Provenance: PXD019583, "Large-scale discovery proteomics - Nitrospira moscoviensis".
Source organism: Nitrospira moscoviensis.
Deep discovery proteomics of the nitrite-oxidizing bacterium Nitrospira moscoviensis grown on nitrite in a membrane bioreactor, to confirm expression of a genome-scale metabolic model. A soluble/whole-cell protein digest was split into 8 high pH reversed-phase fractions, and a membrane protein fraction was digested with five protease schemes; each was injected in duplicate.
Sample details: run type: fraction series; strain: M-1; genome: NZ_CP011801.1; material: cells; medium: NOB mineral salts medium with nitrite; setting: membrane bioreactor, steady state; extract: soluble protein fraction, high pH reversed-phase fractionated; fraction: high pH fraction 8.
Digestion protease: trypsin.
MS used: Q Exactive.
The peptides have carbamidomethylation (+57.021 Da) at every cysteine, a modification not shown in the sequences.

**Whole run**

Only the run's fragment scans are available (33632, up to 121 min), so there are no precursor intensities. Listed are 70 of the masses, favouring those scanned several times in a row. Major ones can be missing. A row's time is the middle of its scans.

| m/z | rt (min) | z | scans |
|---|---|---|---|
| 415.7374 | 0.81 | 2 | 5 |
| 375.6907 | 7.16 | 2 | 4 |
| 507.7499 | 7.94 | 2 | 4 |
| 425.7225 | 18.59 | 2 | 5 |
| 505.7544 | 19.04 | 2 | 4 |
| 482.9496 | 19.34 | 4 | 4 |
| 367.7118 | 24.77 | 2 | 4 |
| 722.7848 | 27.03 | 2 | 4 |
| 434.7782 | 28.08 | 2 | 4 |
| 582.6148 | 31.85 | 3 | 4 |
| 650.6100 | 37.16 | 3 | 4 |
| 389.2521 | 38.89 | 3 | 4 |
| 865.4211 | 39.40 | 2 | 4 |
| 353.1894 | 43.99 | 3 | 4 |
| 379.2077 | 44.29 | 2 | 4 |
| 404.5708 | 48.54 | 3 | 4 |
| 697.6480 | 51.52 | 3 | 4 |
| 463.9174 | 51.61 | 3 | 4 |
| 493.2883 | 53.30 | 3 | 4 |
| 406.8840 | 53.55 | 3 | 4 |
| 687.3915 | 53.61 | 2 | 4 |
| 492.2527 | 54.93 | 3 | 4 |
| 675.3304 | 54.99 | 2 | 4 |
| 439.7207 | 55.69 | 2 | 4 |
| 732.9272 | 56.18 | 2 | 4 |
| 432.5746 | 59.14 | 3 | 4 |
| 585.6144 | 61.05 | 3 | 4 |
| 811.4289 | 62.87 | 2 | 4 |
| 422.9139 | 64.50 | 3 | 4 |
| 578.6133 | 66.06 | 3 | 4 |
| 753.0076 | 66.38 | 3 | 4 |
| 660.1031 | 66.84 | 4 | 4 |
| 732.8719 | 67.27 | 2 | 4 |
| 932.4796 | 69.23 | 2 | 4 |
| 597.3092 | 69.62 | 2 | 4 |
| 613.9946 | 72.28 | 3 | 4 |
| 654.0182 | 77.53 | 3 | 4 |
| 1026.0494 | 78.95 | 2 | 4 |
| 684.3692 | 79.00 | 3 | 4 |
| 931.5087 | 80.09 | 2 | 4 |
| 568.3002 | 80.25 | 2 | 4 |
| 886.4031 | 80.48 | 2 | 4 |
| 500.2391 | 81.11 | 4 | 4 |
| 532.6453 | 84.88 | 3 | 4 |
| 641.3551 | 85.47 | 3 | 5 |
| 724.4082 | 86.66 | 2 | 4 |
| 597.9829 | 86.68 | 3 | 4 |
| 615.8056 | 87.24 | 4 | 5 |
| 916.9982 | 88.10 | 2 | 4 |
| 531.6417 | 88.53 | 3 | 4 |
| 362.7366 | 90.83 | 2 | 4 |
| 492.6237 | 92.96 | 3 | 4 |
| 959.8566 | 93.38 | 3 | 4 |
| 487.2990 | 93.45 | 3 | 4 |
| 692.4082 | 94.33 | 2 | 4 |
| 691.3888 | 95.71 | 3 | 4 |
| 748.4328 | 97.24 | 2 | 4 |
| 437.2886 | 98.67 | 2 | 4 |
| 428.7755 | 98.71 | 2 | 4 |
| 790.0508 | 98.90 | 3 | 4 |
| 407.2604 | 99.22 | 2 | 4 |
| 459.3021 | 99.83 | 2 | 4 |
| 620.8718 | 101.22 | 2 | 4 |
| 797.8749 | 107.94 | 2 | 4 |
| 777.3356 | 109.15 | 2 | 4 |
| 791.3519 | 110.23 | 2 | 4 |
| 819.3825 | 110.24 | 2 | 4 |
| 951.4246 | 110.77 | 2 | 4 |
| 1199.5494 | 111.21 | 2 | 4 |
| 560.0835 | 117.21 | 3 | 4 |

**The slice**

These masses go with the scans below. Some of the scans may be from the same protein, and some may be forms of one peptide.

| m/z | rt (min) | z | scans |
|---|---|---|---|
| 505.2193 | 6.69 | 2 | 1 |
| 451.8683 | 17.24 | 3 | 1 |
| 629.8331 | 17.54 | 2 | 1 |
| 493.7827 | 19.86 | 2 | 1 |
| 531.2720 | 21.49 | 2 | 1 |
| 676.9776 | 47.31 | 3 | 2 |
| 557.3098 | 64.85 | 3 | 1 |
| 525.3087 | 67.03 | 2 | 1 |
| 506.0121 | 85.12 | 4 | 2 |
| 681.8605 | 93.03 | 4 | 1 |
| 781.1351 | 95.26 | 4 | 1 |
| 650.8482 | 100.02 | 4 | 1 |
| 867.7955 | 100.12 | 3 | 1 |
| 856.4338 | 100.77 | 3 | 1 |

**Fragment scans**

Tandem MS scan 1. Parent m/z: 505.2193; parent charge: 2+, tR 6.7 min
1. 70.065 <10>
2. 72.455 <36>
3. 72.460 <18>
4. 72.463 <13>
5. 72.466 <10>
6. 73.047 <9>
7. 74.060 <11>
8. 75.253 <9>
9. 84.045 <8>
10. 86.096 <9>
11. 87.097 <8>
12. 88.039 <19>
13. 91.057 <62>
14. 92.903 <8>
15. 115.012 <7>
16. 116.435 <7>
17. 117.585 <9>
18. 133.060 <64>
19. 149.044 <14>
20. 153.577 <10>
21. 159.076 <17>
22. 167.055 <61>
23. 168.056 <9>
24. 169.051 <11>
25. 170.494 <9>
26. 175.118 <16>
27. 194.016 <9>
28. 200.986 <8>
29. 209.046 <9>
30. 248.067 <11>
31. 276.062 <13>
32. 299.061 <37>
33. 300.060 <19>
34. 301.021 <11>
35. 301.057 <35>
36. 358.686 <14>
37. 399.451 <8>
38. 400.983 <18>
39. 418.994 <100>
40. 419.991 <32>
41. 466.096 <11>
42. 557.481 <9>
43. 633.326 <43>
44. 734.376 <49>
Proposed sequence: DCTGSTNVR (0.90)
Source protein: Uncharacterized protein (NITMOv2_4505, A0A0K2GJ28)
Matched peaks: 734.376 (y7+); 633.326 (y6+); 88.039 (a1+); 175.118 (y1+); 358.686 (y7-H2O++); 276.062 (b2+); 74.060 (imm. T); 248.067 (a2+)

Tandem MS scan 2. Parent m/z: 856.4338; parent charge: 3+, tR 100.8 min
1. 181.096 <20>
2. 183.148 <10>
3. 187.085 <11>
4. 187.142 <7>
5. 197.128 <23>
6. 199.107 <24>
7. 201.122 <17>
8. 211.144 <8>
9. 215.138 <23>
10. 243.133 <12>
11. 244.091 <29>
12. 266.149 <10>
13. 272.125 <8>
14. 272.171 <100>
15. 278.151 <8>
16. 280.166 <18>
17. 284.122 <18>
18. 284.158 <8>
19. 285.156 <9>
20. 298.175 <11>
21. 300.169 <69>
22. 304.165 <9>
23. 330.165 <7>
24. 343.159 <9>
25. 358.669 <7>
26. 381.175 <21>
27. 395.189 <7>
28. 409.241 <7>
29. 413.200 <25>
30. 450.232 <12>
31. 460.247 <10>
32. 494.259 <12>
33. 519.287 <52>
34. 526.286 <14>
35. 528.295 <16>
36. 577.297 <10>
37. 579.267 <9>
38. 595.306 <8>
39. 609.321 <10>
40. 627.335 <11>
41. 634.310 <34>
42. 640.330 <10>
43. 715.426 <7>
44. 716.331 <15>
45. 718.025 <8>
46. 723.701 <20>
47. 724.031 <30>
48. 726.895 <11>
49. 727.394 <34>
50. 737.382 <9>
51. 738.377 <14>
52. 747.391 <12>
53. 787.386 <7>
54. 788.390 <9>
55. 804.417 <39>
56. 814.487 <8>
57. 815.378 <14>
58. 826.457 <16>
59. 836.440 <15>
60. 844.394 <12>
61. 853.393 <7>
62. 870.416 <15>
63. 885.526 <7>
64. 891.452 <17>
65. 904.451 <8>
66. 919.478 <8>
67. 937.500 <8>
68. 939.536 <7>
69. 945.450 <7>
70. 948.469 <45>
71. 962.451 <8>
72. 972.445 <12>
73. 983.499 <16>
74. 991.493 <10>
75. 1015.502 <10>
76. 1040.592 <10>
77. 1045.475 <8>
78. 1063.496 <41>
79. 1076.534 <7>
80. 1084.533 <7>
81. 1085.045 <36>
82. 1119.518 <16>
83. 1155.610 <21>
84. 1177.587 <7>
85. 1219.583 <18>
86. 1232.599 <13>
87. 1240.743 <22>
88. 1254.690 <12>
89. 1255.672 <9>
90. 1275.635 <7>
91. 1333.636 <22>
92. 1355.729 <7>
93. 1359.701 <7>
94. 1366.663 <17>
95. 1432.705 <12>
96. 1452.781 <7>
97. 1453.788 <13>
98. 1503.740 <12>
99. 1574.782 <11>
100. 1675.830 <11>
Proposed sequence: LWVPPADLTAAVTLFQQHETSSR (0.90)
Source protein: D-xylulose 5-phosphate/D-fructose 6-phosphate phosphoketolase (NITMOv2_3892, A0A0K2GHE8)
Matched peaks: 272.171 (a2+); 300.169 (b2+); 1085.045 (y20++); 724.031 (y20+++ isotope); 1333.636 (y11+); 381.175 (int PPAD); 723.701 (y20+++); 284.122 (int PAD); 1119.518 (y9+); 716.331 (y6+); 1232.599 (y10+); 494.259 (int PPADL); 450.232 (y4+); 1503.740 (y13+); 972.445 (y8+); 1432.705 (y12+); 844.394 (y7+); 1675.830 (y15+); 1574.782 (y14+); 266.149 (int PPA); 579.267 (y5+); 595.306 (int PPADLT); 1076.534 (y20-NH3++); 330.165 (int DLT); 358.669 (y6++)

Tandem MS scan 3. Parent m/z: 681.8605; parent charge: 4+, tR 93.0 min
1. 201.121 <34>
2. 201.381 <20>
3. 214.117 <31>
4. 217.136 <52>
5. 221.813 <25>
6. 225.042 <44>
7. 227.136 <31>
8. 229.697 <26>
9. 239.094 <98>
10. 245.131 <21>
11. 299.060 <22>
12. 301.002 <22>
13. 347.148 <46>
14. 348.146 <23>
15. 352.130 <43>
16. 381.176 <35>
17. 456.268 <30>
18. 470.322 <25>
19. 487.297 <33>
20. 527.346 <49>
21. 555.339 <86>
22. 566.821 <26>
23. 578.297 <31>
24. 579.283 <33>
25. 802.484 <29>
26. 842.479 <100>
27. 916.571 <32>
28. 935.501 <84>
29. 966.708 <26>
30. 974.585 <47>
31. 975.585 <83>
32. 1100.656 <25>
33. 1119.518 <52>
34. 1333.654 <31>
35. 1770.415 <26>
Proposed sequence: RLWVPPADLTAAVTLFQQHETSSR selected as M+1 (0.90)
Source protein: D-xylulose 5-phosphate/D-fructose 6-phosphate phosphoketolase (NITMOv2_3892, A0A0K2GHE8)
Matched peaks: 555.339 (b4+); 935.501 (b8+); 1119.518 (y9+); 527.346 (a4+); 381.176 (int PPAD); 579.283 (y5+); 1333.654 (y11+); 456.268 (b3+); 802.484 (b7-H2O+); 566.821 (b10-NH3++)

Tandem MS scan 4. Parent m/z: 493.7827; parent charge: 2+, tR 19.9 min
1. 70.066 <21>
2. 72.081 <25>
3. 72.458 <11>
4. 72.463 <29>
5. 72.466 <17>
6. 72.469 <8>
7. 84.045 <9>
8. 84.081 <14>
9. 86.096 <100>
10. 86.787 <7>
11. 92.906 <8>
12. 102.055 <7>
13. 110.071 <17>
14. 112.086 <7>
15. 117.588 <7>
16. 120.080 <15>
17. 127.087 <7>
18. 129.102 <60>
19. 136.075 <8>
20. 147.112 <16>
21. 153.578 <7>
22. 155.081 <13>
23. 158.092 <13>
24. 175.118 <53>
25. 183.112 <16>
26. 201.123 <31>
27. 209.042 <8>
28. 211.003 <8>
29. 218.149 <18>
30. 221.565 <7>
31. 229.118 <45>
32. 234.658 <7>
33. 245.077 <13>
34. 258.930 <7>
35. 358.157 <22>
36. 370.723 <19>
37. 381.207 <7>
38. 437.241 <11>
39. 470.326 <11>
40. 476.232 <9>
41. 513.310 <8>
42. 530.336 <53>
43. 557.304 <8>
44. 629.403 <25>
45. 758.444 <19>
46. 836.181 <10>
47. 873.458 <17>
Proposed sequence: LDEVGGLKR (0.99)
Source protein: Uncharacterized protein (NITMOv2_4505, A0A0K2GJ28)
Matched peaks: 86.096 (imm. L/I); 530.336 (y5+); 175.118 (y1+); 229.118 (b2+); 201.123 (a2+); 72.081 (imm. V); 629.403 (y6+); 358.157 (b3+); 758.444 (y7+); 370.723 (y7-H2O++); 84.081 (imm. K-NH3); 245.077 (int DE); 158.092 (y1-NH3+); 437.241 (y8++); 84.045 (imm. E-H2O); 513.310 (y5-NH3+); 102.055 (imm. E); 112.086 (imm. R-NH3)

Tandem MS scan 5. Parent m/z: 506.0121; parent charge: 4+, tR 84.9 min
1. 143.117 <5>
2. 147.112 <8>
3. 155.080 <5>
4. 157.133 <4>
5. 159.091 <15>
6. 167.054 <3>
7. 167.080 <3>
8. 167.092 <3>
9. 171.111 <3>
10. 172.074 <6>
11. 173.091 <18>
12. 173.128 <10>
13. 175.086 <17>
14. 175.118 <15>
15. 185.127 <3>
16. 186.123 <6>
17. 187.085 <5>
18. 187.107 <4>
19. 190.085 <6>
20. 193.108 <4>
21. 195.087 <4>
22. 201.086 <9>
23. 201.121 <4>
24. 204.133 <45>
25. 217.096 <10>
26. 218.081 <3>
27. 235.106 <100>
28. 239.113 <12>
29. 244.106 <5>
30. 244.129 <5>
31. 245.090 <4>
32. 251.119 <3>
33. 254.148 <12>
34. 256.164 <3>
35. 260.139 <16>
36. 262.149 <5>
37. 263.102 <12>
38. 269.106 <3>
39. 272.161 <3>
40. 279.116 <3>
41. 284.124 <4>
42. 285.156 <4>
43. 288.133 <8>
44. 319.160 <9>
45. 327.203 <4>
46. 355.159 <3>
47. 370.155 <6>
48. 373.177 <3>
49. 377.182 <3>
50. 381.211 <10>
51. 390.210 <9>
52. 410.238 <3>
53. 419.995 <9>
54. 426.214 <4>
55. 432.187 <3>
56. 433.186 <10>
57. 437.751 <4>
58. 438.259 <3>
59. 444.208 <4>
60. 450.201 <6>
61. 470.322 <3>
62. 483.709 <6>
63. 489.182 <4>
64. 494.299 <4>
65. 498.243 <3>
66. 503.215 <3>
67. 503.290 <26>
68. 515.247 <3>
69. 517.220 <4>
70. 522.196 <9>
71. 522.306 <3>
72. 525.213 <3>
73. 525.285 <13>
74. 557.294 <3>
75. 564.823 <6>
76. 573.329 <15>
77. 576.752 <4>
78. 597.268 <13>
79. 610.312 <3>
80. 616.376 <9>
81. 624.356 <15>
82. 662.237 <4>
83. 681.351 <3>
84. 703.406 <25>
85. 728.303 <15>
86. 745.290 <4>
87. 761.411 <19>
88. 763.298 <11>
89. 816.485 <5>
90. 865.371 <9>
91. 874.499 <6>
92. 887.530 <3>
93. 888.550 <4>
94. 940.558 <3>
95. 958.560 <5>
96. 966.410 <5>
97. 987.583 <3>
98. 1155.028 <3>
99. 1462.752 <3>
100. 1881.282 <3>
Proposed sequence: YGWDPSGIGTLLHVVNHR (0.99)
Source protein: Uncharacterized protein (NITMOv2_4505, A0A0K2GJ28)
Matched peaks: 761.411 (y6+); 159.091 (imm. W); 573.329 (y10++); 175.118 (y1+); 624.356 (y5+); 525.285 (y4+); 763.298 (b7+); 381.211 (y6++); 522.196 (b4+); 874.499 (y7+); 564.823 (y10-NH3++); 437.751 (y7++); 494.299 (y8++); 745.290 (b7-H2O+); 426.214 (y3+); 987.583 (y8+)
Looks chimeric with: AETAAIAALSILQSR [z=3] - 201.086 (b2+); 262.149 (y2+); 390.210 (y3+); 444.208 (b5+); 503.290 (y4+); 557.294 (b6+); 616.376 (y5+); 703.406 (y6+); 816.485 (y7+); 887.530 (y8+); 958.560 (y9+)

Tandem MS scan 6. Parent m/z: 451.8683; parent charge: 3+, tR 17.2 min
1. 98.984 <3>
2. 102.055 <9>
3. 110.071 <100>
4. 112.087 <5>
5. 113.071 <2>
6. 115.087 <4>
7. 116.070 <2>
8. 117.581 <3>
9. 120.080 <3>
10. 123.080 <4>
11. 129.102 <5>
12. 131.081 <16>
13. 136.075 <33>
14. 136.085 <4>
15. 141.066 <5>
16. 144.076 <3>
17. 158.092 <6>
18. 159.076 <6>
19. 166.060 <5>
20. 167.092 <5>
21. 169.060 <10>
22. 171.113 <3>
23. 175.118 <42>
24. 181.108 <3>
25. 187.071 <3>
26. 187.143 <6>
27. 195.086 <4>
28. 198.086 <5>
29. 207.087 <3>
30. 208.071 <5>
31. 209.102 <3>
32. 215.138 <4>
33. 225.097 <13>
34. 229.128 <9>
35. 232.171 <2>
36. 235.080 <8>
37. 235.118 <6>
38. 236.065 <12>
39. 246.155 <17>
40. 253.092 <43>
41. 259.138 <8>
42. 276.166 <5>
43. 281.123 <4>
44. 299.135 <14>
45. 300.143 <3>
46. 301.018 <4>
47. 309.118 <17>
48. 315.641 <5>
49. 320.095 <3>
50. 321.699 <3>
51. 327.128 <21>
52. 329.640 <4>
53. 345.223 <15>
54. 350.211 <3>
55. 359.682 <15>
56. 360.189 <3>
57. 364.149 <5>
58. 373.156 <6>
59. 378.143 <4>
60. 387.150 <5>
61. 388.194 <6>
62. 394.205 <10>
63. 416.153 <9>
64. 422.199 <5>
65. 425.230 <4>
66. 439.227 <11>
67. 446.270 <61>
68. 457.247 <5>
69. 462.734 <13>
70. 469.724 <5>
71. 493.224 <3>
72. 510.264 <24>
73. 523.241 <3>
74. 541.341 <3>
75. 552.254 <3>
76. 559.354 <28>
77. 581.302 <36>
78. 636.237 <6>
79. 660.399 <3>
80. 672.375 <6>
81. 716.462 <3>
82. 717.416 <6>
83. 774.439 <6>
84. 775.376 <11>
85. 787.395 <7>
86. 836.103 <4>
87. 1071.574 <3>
Proposed sequence: DHYYGHAAYTR (0.99)
Source protein: Uncharacterized protein (NITMOv2_4505, A0A0K2GJ28)
Matched peaks: 110.071 (imm. H); 253.092 (b2+); 175.118 (y1+); 581.302 (y5+); 136.075 (imm. Y); 510.264 (y4+); 359.682 (y6++); 225.097 (a2+); 439.227 (y3+); 775.376 (y7+); 416.153 (b3+); 235.080 (b2-H2O+); 259.138 (y2-NH3+); 388.194 (y7++); 636.237 (b5+); 158.092 (y1-NH3+); 469.724 (y8++); 422.199 (y3-NH3+); 387.150 (b6++); 112.087 (imm. R-NH3); 276.166 (y2+); 167.092 (int GH-CO); 195.086 (int GH); 378.143 (b6-H2O++); 209.102 (int HA); 181.108 (int HA-CO)

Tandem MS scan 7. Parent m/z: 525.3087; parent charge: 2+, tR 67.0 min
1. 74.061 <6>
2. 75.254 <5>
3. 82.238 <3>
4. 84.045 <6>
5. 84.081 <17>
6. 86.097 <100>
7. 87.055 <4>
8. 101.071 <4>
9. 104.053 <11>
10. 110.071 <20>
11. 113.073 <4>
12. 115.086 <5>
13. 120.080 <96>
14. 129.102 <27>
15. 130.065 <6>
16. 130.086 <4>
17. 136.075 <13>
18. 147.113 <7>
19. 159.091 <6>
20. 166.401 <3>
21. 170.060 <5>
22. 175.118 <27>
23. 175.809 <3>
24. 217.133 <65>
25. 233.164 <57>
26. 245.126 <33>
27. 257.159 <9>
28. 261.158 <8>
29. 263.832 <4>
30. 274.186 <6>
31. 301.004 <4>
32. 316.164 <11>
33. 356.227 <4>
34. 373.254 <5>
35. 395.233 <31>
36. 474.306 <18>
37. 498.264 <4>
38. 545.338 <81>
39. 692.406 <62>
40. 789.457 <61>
Proposed sequence: FLPFATVVR (0.99)
Source protein: Rhamnogalacturonan lyase domain-containing protein (NITMOv2_3659, A0A0K2GGI4)
Matched peaks: 86.097 (imm. L/I); 120.080 (imm. F); 545.338 (y5+); 217.133 (int PF-CO); 692.406 (y6+); 789.457 (y7+); 233.164 (a2+); 245.126 (int PF); 395.233 (y7++); 175.118 (y1+); 474.306 (y4+); 316.164 (int PFA); 257.159 (y2-NH3+); 261.158 (b2+); 274.186 (y2+); 74.061 (imm. T); 373.254 (y3+); 356.227 (y3-NH3+)

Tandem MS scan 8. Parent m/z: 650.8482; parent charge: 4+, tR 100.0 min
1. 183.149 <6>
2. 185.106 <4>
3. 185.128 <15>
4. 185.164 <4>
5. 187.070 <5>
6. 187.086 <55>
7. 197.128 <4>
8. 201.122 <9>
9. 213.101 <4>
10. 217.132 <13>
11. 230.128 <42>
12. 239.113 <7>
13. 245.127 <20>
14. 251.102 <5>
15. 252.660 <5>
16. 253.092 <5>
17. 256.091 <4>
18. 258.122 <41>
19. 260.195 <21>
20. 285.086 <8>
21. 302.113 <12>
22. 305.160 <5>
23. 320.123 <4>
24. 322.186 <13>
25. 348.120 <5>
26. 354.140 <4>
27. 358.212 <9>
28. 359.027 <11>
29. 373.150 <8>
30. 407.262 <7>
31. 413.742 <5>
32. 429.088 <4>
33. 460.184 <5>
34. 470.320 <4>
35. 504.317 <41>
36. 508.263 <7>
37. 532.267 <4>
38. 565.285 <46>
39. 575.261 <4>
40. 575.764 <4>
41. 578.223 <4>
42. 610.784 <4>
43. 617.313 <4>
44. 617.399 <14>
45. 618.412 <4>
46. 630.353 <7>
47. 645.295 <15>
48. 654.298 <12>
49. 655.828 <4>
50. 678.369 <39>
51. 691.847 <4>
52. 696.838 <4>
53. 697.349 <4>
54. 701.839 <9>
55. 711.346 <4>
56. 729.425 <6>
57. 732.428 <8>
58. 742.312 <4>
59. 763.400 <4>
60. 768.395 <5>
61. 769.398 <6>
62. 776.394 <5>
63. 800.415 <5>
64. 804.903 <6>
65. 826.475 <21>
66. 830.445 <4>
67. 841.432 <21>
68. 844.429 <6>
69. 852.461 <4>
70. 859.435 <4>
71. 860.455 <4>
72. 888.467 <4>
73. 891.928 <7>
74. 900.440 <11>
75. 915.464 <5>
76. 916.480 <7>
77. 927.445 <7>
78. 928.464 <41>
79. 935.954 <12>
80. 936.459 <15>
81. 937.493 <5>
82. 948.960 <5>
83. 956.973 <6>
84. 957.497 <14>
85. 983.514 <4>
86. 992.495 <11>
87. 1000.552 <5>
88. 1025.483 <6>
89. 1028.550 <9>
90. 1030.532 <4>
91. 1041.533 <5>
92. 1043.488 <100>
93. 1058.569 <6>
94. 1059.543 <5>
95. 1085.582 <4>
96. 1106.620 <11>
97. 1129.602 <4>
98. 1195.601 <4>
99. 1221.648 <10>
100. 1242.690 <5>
Proposed sequence: LAQDRPSLFITHNGLGFDLPFIK selected as M+1 (0.85)
Source protein: Predicted 3'-5' exonuclease PolB-like domain-containing protein (NITMOv2_2313, A0A0K2GCQ3)
Matched peaks: 504.317 (y4+); 260.195 (y2+); 185.128 (b2+); 617.399 (y5+); 1106.620 (y10+); 1028.550 (b9+); 732.428 (y6+); 407.262 (y3+); 769.398 (b7+ isotope); 768.395 (b7+); 252.660 (y4++); 1242.690 (b11+); 1000.552 (a9+)
Looks chimeric with: AWDSYLGWFR [z=2] - 258.122 (b2+); 322.186 (y2+); 373.150 (b3+); 460.184 (b4+); 508.263 (y3+); 565.285 (y4+); 678.369 (y5+); 841.432 (y6+); 928.464 (y7+); 1043.488 (y8+)

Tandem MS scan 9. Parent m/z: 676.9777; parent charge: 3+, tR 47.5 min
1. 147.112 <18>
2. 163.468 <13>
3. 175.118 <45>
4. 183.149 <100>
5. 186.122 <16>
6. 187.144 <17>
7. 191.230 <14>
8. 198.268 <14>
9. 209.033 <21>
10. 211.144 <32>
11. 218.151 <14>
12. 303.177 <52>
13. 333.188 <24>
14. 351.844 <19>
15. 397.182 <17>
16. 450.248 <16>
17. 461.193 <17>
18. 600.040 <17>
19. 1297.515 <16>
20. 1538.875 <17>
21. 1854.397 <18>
Proposed sequence: unknown

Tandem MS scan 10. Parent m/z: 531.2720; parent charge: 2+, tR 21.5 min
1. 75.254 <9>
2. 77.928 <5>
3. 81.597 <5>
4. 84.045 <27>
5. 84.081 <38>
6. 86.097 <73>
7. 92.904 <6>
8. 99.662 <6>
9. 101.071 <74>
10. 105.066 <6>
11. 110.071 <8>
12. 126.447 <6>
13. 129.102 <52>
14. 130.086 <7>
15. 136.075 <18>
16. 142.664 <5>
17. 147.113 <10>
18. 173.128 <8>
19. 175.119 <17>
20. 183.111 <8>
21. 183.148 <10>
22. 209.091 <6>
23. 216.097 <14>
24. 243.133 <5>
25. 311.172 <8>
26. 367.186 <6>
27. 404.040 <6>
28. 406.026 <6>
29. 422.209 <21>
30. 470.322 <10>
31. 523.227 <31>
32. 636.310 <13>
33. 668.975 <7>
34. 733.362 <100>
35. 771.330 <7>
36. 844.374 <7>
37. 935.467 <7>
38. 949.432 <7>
Proposed sequence: LSQPISCTR (0.98)
Source protein: Uncharacterized protein (NITMOv2_4505, A0A0K2GJ28)
Matched peaks: 733.362 (y6+); 101.071 (imm. Q); 86.097 (imm. L/I); 523.227 (y4+); 84.045 (imm. Q-NH3); 422.209 (y7-H2O++); 175.119 (y1+); 216.097 (int SQ); 636.310 (y5+); 173.128 (a2+); 311.172 (b3-H2O+); 183.111 (b2-H2O+); 367.186 (y6++)

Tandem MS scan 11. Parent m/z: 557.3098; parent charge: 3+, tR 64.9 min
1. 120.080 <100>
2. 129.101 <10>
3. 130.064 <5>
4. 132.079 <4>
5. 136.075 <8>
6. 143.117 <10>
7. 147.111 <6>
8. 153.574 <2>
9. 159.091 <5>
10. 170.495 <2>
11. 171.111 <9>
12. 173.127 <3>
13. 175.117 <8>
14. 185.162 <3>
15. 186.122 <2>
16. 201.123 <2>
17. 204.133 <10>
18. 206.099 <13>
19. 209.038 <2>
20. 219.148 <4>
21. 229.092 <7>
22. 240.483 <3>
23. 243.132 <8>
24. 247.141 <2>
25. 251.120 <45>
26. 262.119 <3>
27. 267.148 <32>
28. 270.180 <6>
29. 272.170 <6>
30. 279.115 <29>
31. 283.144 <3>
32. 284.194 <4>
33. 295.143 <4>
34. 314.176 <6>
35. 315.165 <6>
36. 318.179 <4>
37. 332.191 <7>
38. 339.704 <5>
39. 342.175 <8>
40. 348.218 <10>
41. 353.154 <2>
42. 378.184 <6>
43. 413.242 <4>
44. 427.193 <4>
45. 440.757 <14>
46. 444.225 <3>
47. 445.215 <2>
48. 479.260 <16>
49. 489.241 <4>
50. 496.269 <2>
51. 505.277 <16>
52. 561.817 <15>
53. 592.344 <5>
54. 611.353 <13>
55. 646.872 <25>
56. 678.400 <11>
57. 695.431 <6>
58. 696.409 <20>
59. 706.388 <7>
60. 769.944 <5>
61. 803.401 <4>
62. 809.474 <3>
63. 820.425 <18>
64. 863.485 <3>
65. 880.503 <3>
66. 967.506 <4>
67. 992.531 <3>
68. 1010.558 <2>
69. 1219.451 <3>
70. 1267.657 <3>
Proposed sequence: MFVAVLEANPGLRPR (0.99)
Source protein: D-xylulose 5-phosphate/D-fructose 6-phosphate phosphoketolase (NITMOv2_3892, A0A0K2GHE8)
Matched peaks: 120.080 (imm. F); 251.120 (a2+); 279.115 (b2+); 646.872 (y12++); 696.409 (y13++); 505.277 (y9++); 561.817 (y10++); 440.757 (y8++); 611.353 (y11++); 678.400 (y6-NH3+); 348.218 (y6++); 143.117 (int VA-CO); 171.111 (int VA); 243.132 (int LE); 175.117 (y1+); 272.170 (y2+); 695.431 (y6+); 378.184 (b3+); 270.180 (int VAV); 769.944 (y14++); 339.704 (y6-NH3++); 284.194 (int AVL); 219.148 (int FV-CO); 318.179 (int FVA); 880.503 (y8+); 809.474 (y7+); 863.485 (y8-NH3+); 992.531 (y9-NH3+); 247.141 (int FV); 496.269 (y9-H2O++)
Looks chimeric with: FFNNIFQGK [z=2] - 147.111 (y1+); 204.133 (y2+); 295.143 (b2+); 332.191 (y3+); 479.260 (y4+); 592.344 (y5+); 706.388 (y6+); 820.425 (y7+)

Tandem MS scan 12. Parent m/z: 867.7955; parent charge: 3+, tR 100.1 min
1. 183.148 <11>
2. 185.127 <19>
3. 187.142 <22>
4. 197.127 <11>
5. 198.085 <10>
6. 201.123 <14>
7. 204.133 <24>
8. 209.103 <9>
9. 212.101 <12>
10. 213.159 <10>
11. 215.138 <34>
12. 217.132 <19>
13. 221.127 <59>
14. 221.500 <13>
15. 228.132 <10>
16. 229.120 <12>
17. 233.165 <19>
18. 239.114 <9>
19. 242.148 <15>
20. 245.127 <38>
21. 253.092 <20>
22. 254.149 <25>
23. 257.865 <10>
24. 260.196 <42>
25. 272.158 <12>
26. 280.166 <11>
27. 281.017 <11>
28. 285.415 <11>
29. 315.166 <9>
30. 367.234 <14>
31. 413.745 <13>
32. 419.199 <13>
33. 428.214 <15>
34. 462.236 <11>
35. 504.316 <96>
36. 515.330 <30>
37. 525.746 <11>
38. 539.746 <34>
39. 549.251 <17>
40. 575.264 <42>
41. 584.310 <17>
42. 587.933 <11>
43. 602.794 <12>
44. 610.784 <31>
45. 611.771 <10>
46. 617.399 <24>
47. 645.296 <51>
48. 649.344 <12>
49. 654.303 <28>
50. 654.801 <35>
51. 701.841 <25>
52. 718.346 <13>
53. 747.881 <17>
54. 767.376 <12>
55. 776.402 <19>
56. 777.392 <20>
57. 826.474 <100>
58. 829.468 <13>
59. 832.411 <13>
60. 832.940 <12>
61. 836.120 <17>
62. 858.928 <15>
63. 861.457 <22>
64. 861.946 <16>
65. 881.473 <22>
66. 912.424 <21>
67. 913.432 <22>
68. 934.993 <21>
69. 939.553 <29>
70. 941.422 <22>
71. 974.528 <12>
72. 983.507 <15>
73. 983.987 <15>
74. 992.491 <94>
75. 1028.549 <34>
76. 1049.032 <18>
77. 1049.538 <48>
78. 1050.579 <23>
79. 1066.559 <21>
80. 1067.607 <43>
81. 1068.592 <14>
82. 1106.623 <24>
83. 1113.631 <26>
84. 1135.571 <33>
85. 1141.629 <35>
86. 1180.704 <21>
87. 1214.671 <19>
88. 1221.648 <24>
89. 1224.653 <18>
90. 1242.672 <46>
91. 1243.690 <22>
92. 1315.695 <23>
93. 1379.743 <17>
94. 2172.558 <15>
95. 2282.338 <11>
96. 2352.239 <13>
Proposed sequence: SSWAHCLVHAASLLQLPVDQVLR selected as M+1 (0.90)
Source protein: D-xylulose 5-phosphate/D-fructose 6-phosphate phosphoketolase (NITMOv2_3892, A0A0K2GHE8)
Matched peaks: 826.474 (y7+); 645.296 (b12-H2O++); 1067.607 (y9+); 575.264 (b10++); 654.801 (b12++ isotope); 539.746 (b9++); 610.784 (b11++); 515.330 (y4+); 939.553 (y8+); 654.303 (b12++); 254.149 (int ASL-H2O); 701.841 (b13-H2O++); 1050.579 (y9-NH3+); 941.422 (b8+); 913.432 (a8+); 861.457 (precursor-H2O+++); 1180.704 (y10+); 413.745 (y7++); 767.376 (b14++); 272.158 (int ASL)

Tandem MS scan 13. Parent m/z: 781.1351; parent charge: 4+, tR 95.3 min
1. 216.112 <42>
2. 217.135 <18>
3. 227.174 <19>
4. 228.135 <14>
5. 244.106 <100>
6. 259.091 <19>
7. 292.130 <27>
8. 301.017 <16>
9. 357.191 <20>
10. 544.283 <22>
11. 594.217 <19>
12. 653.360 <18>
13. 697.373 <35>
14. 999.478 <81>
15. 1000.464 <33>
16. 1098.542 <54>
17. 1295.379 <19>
Proposed sequence: GWLMGQGHCVAAVDSLNLLVGNMTAAHAAR selected as M+1 (0.60)
Source protein: D-xylulose 5-phosphate/D-fructose 6-phosphate phosphoketolase (NITMOv2_3892, A0A0K2GHE8), if the peptide is right
Matched peaks: 244.106 (b2+); 999.478 (y10+); 1098.542 (y11+); 216.112 (a2+); 697.373 (y7+); 357.191 (b3+); 227.174 (int LL); 228.135 (int LN)

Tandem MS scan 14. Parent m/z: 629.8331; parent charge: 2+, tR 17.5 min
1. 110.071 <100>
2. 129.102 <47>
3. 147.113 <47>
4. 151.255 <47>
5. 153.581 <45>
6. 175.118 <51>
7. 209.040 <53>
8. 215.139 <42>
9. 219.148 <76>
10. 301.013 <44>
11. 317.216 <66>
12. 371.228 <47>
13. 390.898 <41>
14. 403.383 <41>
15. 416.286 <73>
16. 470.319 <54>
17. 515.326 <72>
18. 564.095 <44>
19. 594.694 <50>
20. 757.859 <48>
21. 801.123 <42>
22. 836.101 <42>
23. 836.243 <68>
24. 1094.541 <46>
Proposed sequence: unassigned

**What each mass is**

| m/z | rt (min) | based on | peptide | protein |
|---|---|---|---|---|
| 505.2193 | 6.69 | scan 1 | DCTGSTNVR | Uncharacterized protein (A0A0K2GJ28) |
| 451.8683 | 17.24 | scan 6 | DHYYGHAAYTR | Uncharacterized protein (A0A0K2GJ28) |
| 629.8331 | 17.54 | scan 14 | unknown | - |
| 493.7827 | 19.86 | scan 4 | LDEVGGLKR | Uncharacterized protein (A0A0K2GJ28) |
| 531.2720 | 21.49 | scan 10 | LSQPISCTR | Uncharacterized protein (A0A0K2GJ28) |
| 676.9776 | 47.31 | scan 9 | unknown | - |
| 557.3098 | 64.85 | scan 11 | MFVAVLEANPGLRPR | D-xylulose 5-phosphate/D-fructose 6-phosphate phosphoketolase (A0A0K2GHE8) |
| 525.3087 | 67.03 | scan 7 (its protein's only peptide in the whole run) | FLPFATVVR | Rhamnogalacturonan lyase domain-containing protein (A0A0K2GGI4) (rests on one peptide) |
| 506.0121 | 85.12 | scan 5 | YGWDPSGIGTLLHVVNHR | Uncharacterized protein (A0A0K2GJ28) |
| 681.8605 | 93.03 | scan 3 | RLWVPPADLTAAVTLFQQHETSSR selected as M+1 | D-xylulose 5-phosphate/D-fructose 6-phosphate phosphoketolase (A0A0K2GHE8) |
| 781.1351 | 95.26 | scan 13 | GWLMGQGHCVAAVDSLNLLVGNMTAAHAAR selected as M+1 (uncertain) | D-xylulose 5-phosphate/D-fructose 6-phosphate phosphoketolase (A0A0K2GHE8), if the peptide is right |
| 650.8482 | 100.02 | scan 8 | LAQDRPSLFITHNGLGFDLPFIK selected as M+1 | Predicted 3'-5' exonuclease PolB-like domain-containing protein (A0A0K2GCQ3) |
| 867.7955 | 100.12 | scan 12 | SSWAHCLVHAASLLQLPVDQVLR selected as M+1 | D-xylulose 5-phosphate/D-fructose 6-phosphate phosphoketolase (A0A0K2GHE8) |
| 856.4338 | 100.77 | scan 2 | LWVPPADLTAAVTLFQQHETSSR | D-xylulose 5-phosphate/D-fructose 6-phosphate phosphoketolase (A0A0K2GHE8) |

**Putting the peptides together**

- Scans 1, 4, 5, 6 and 10: 5 peptides of Uncharacterized protein (NITMOv2_4505, A0A0K2GJ28). These scans cover residues 74-82, 151-159, 276-293 and 384-403 of its 421 residues.
- Scans 2, 3, 11 and 12: 4 peptides of D-xylulose 5-phosphate/D-fructose 6-phosphate phosphoketolase (NITMOv2_3892, A0A0K2GHE8). These scans cover residues 377-400, 449-463 and 777-799 of its 822 residues. Scan 13 may belong here too.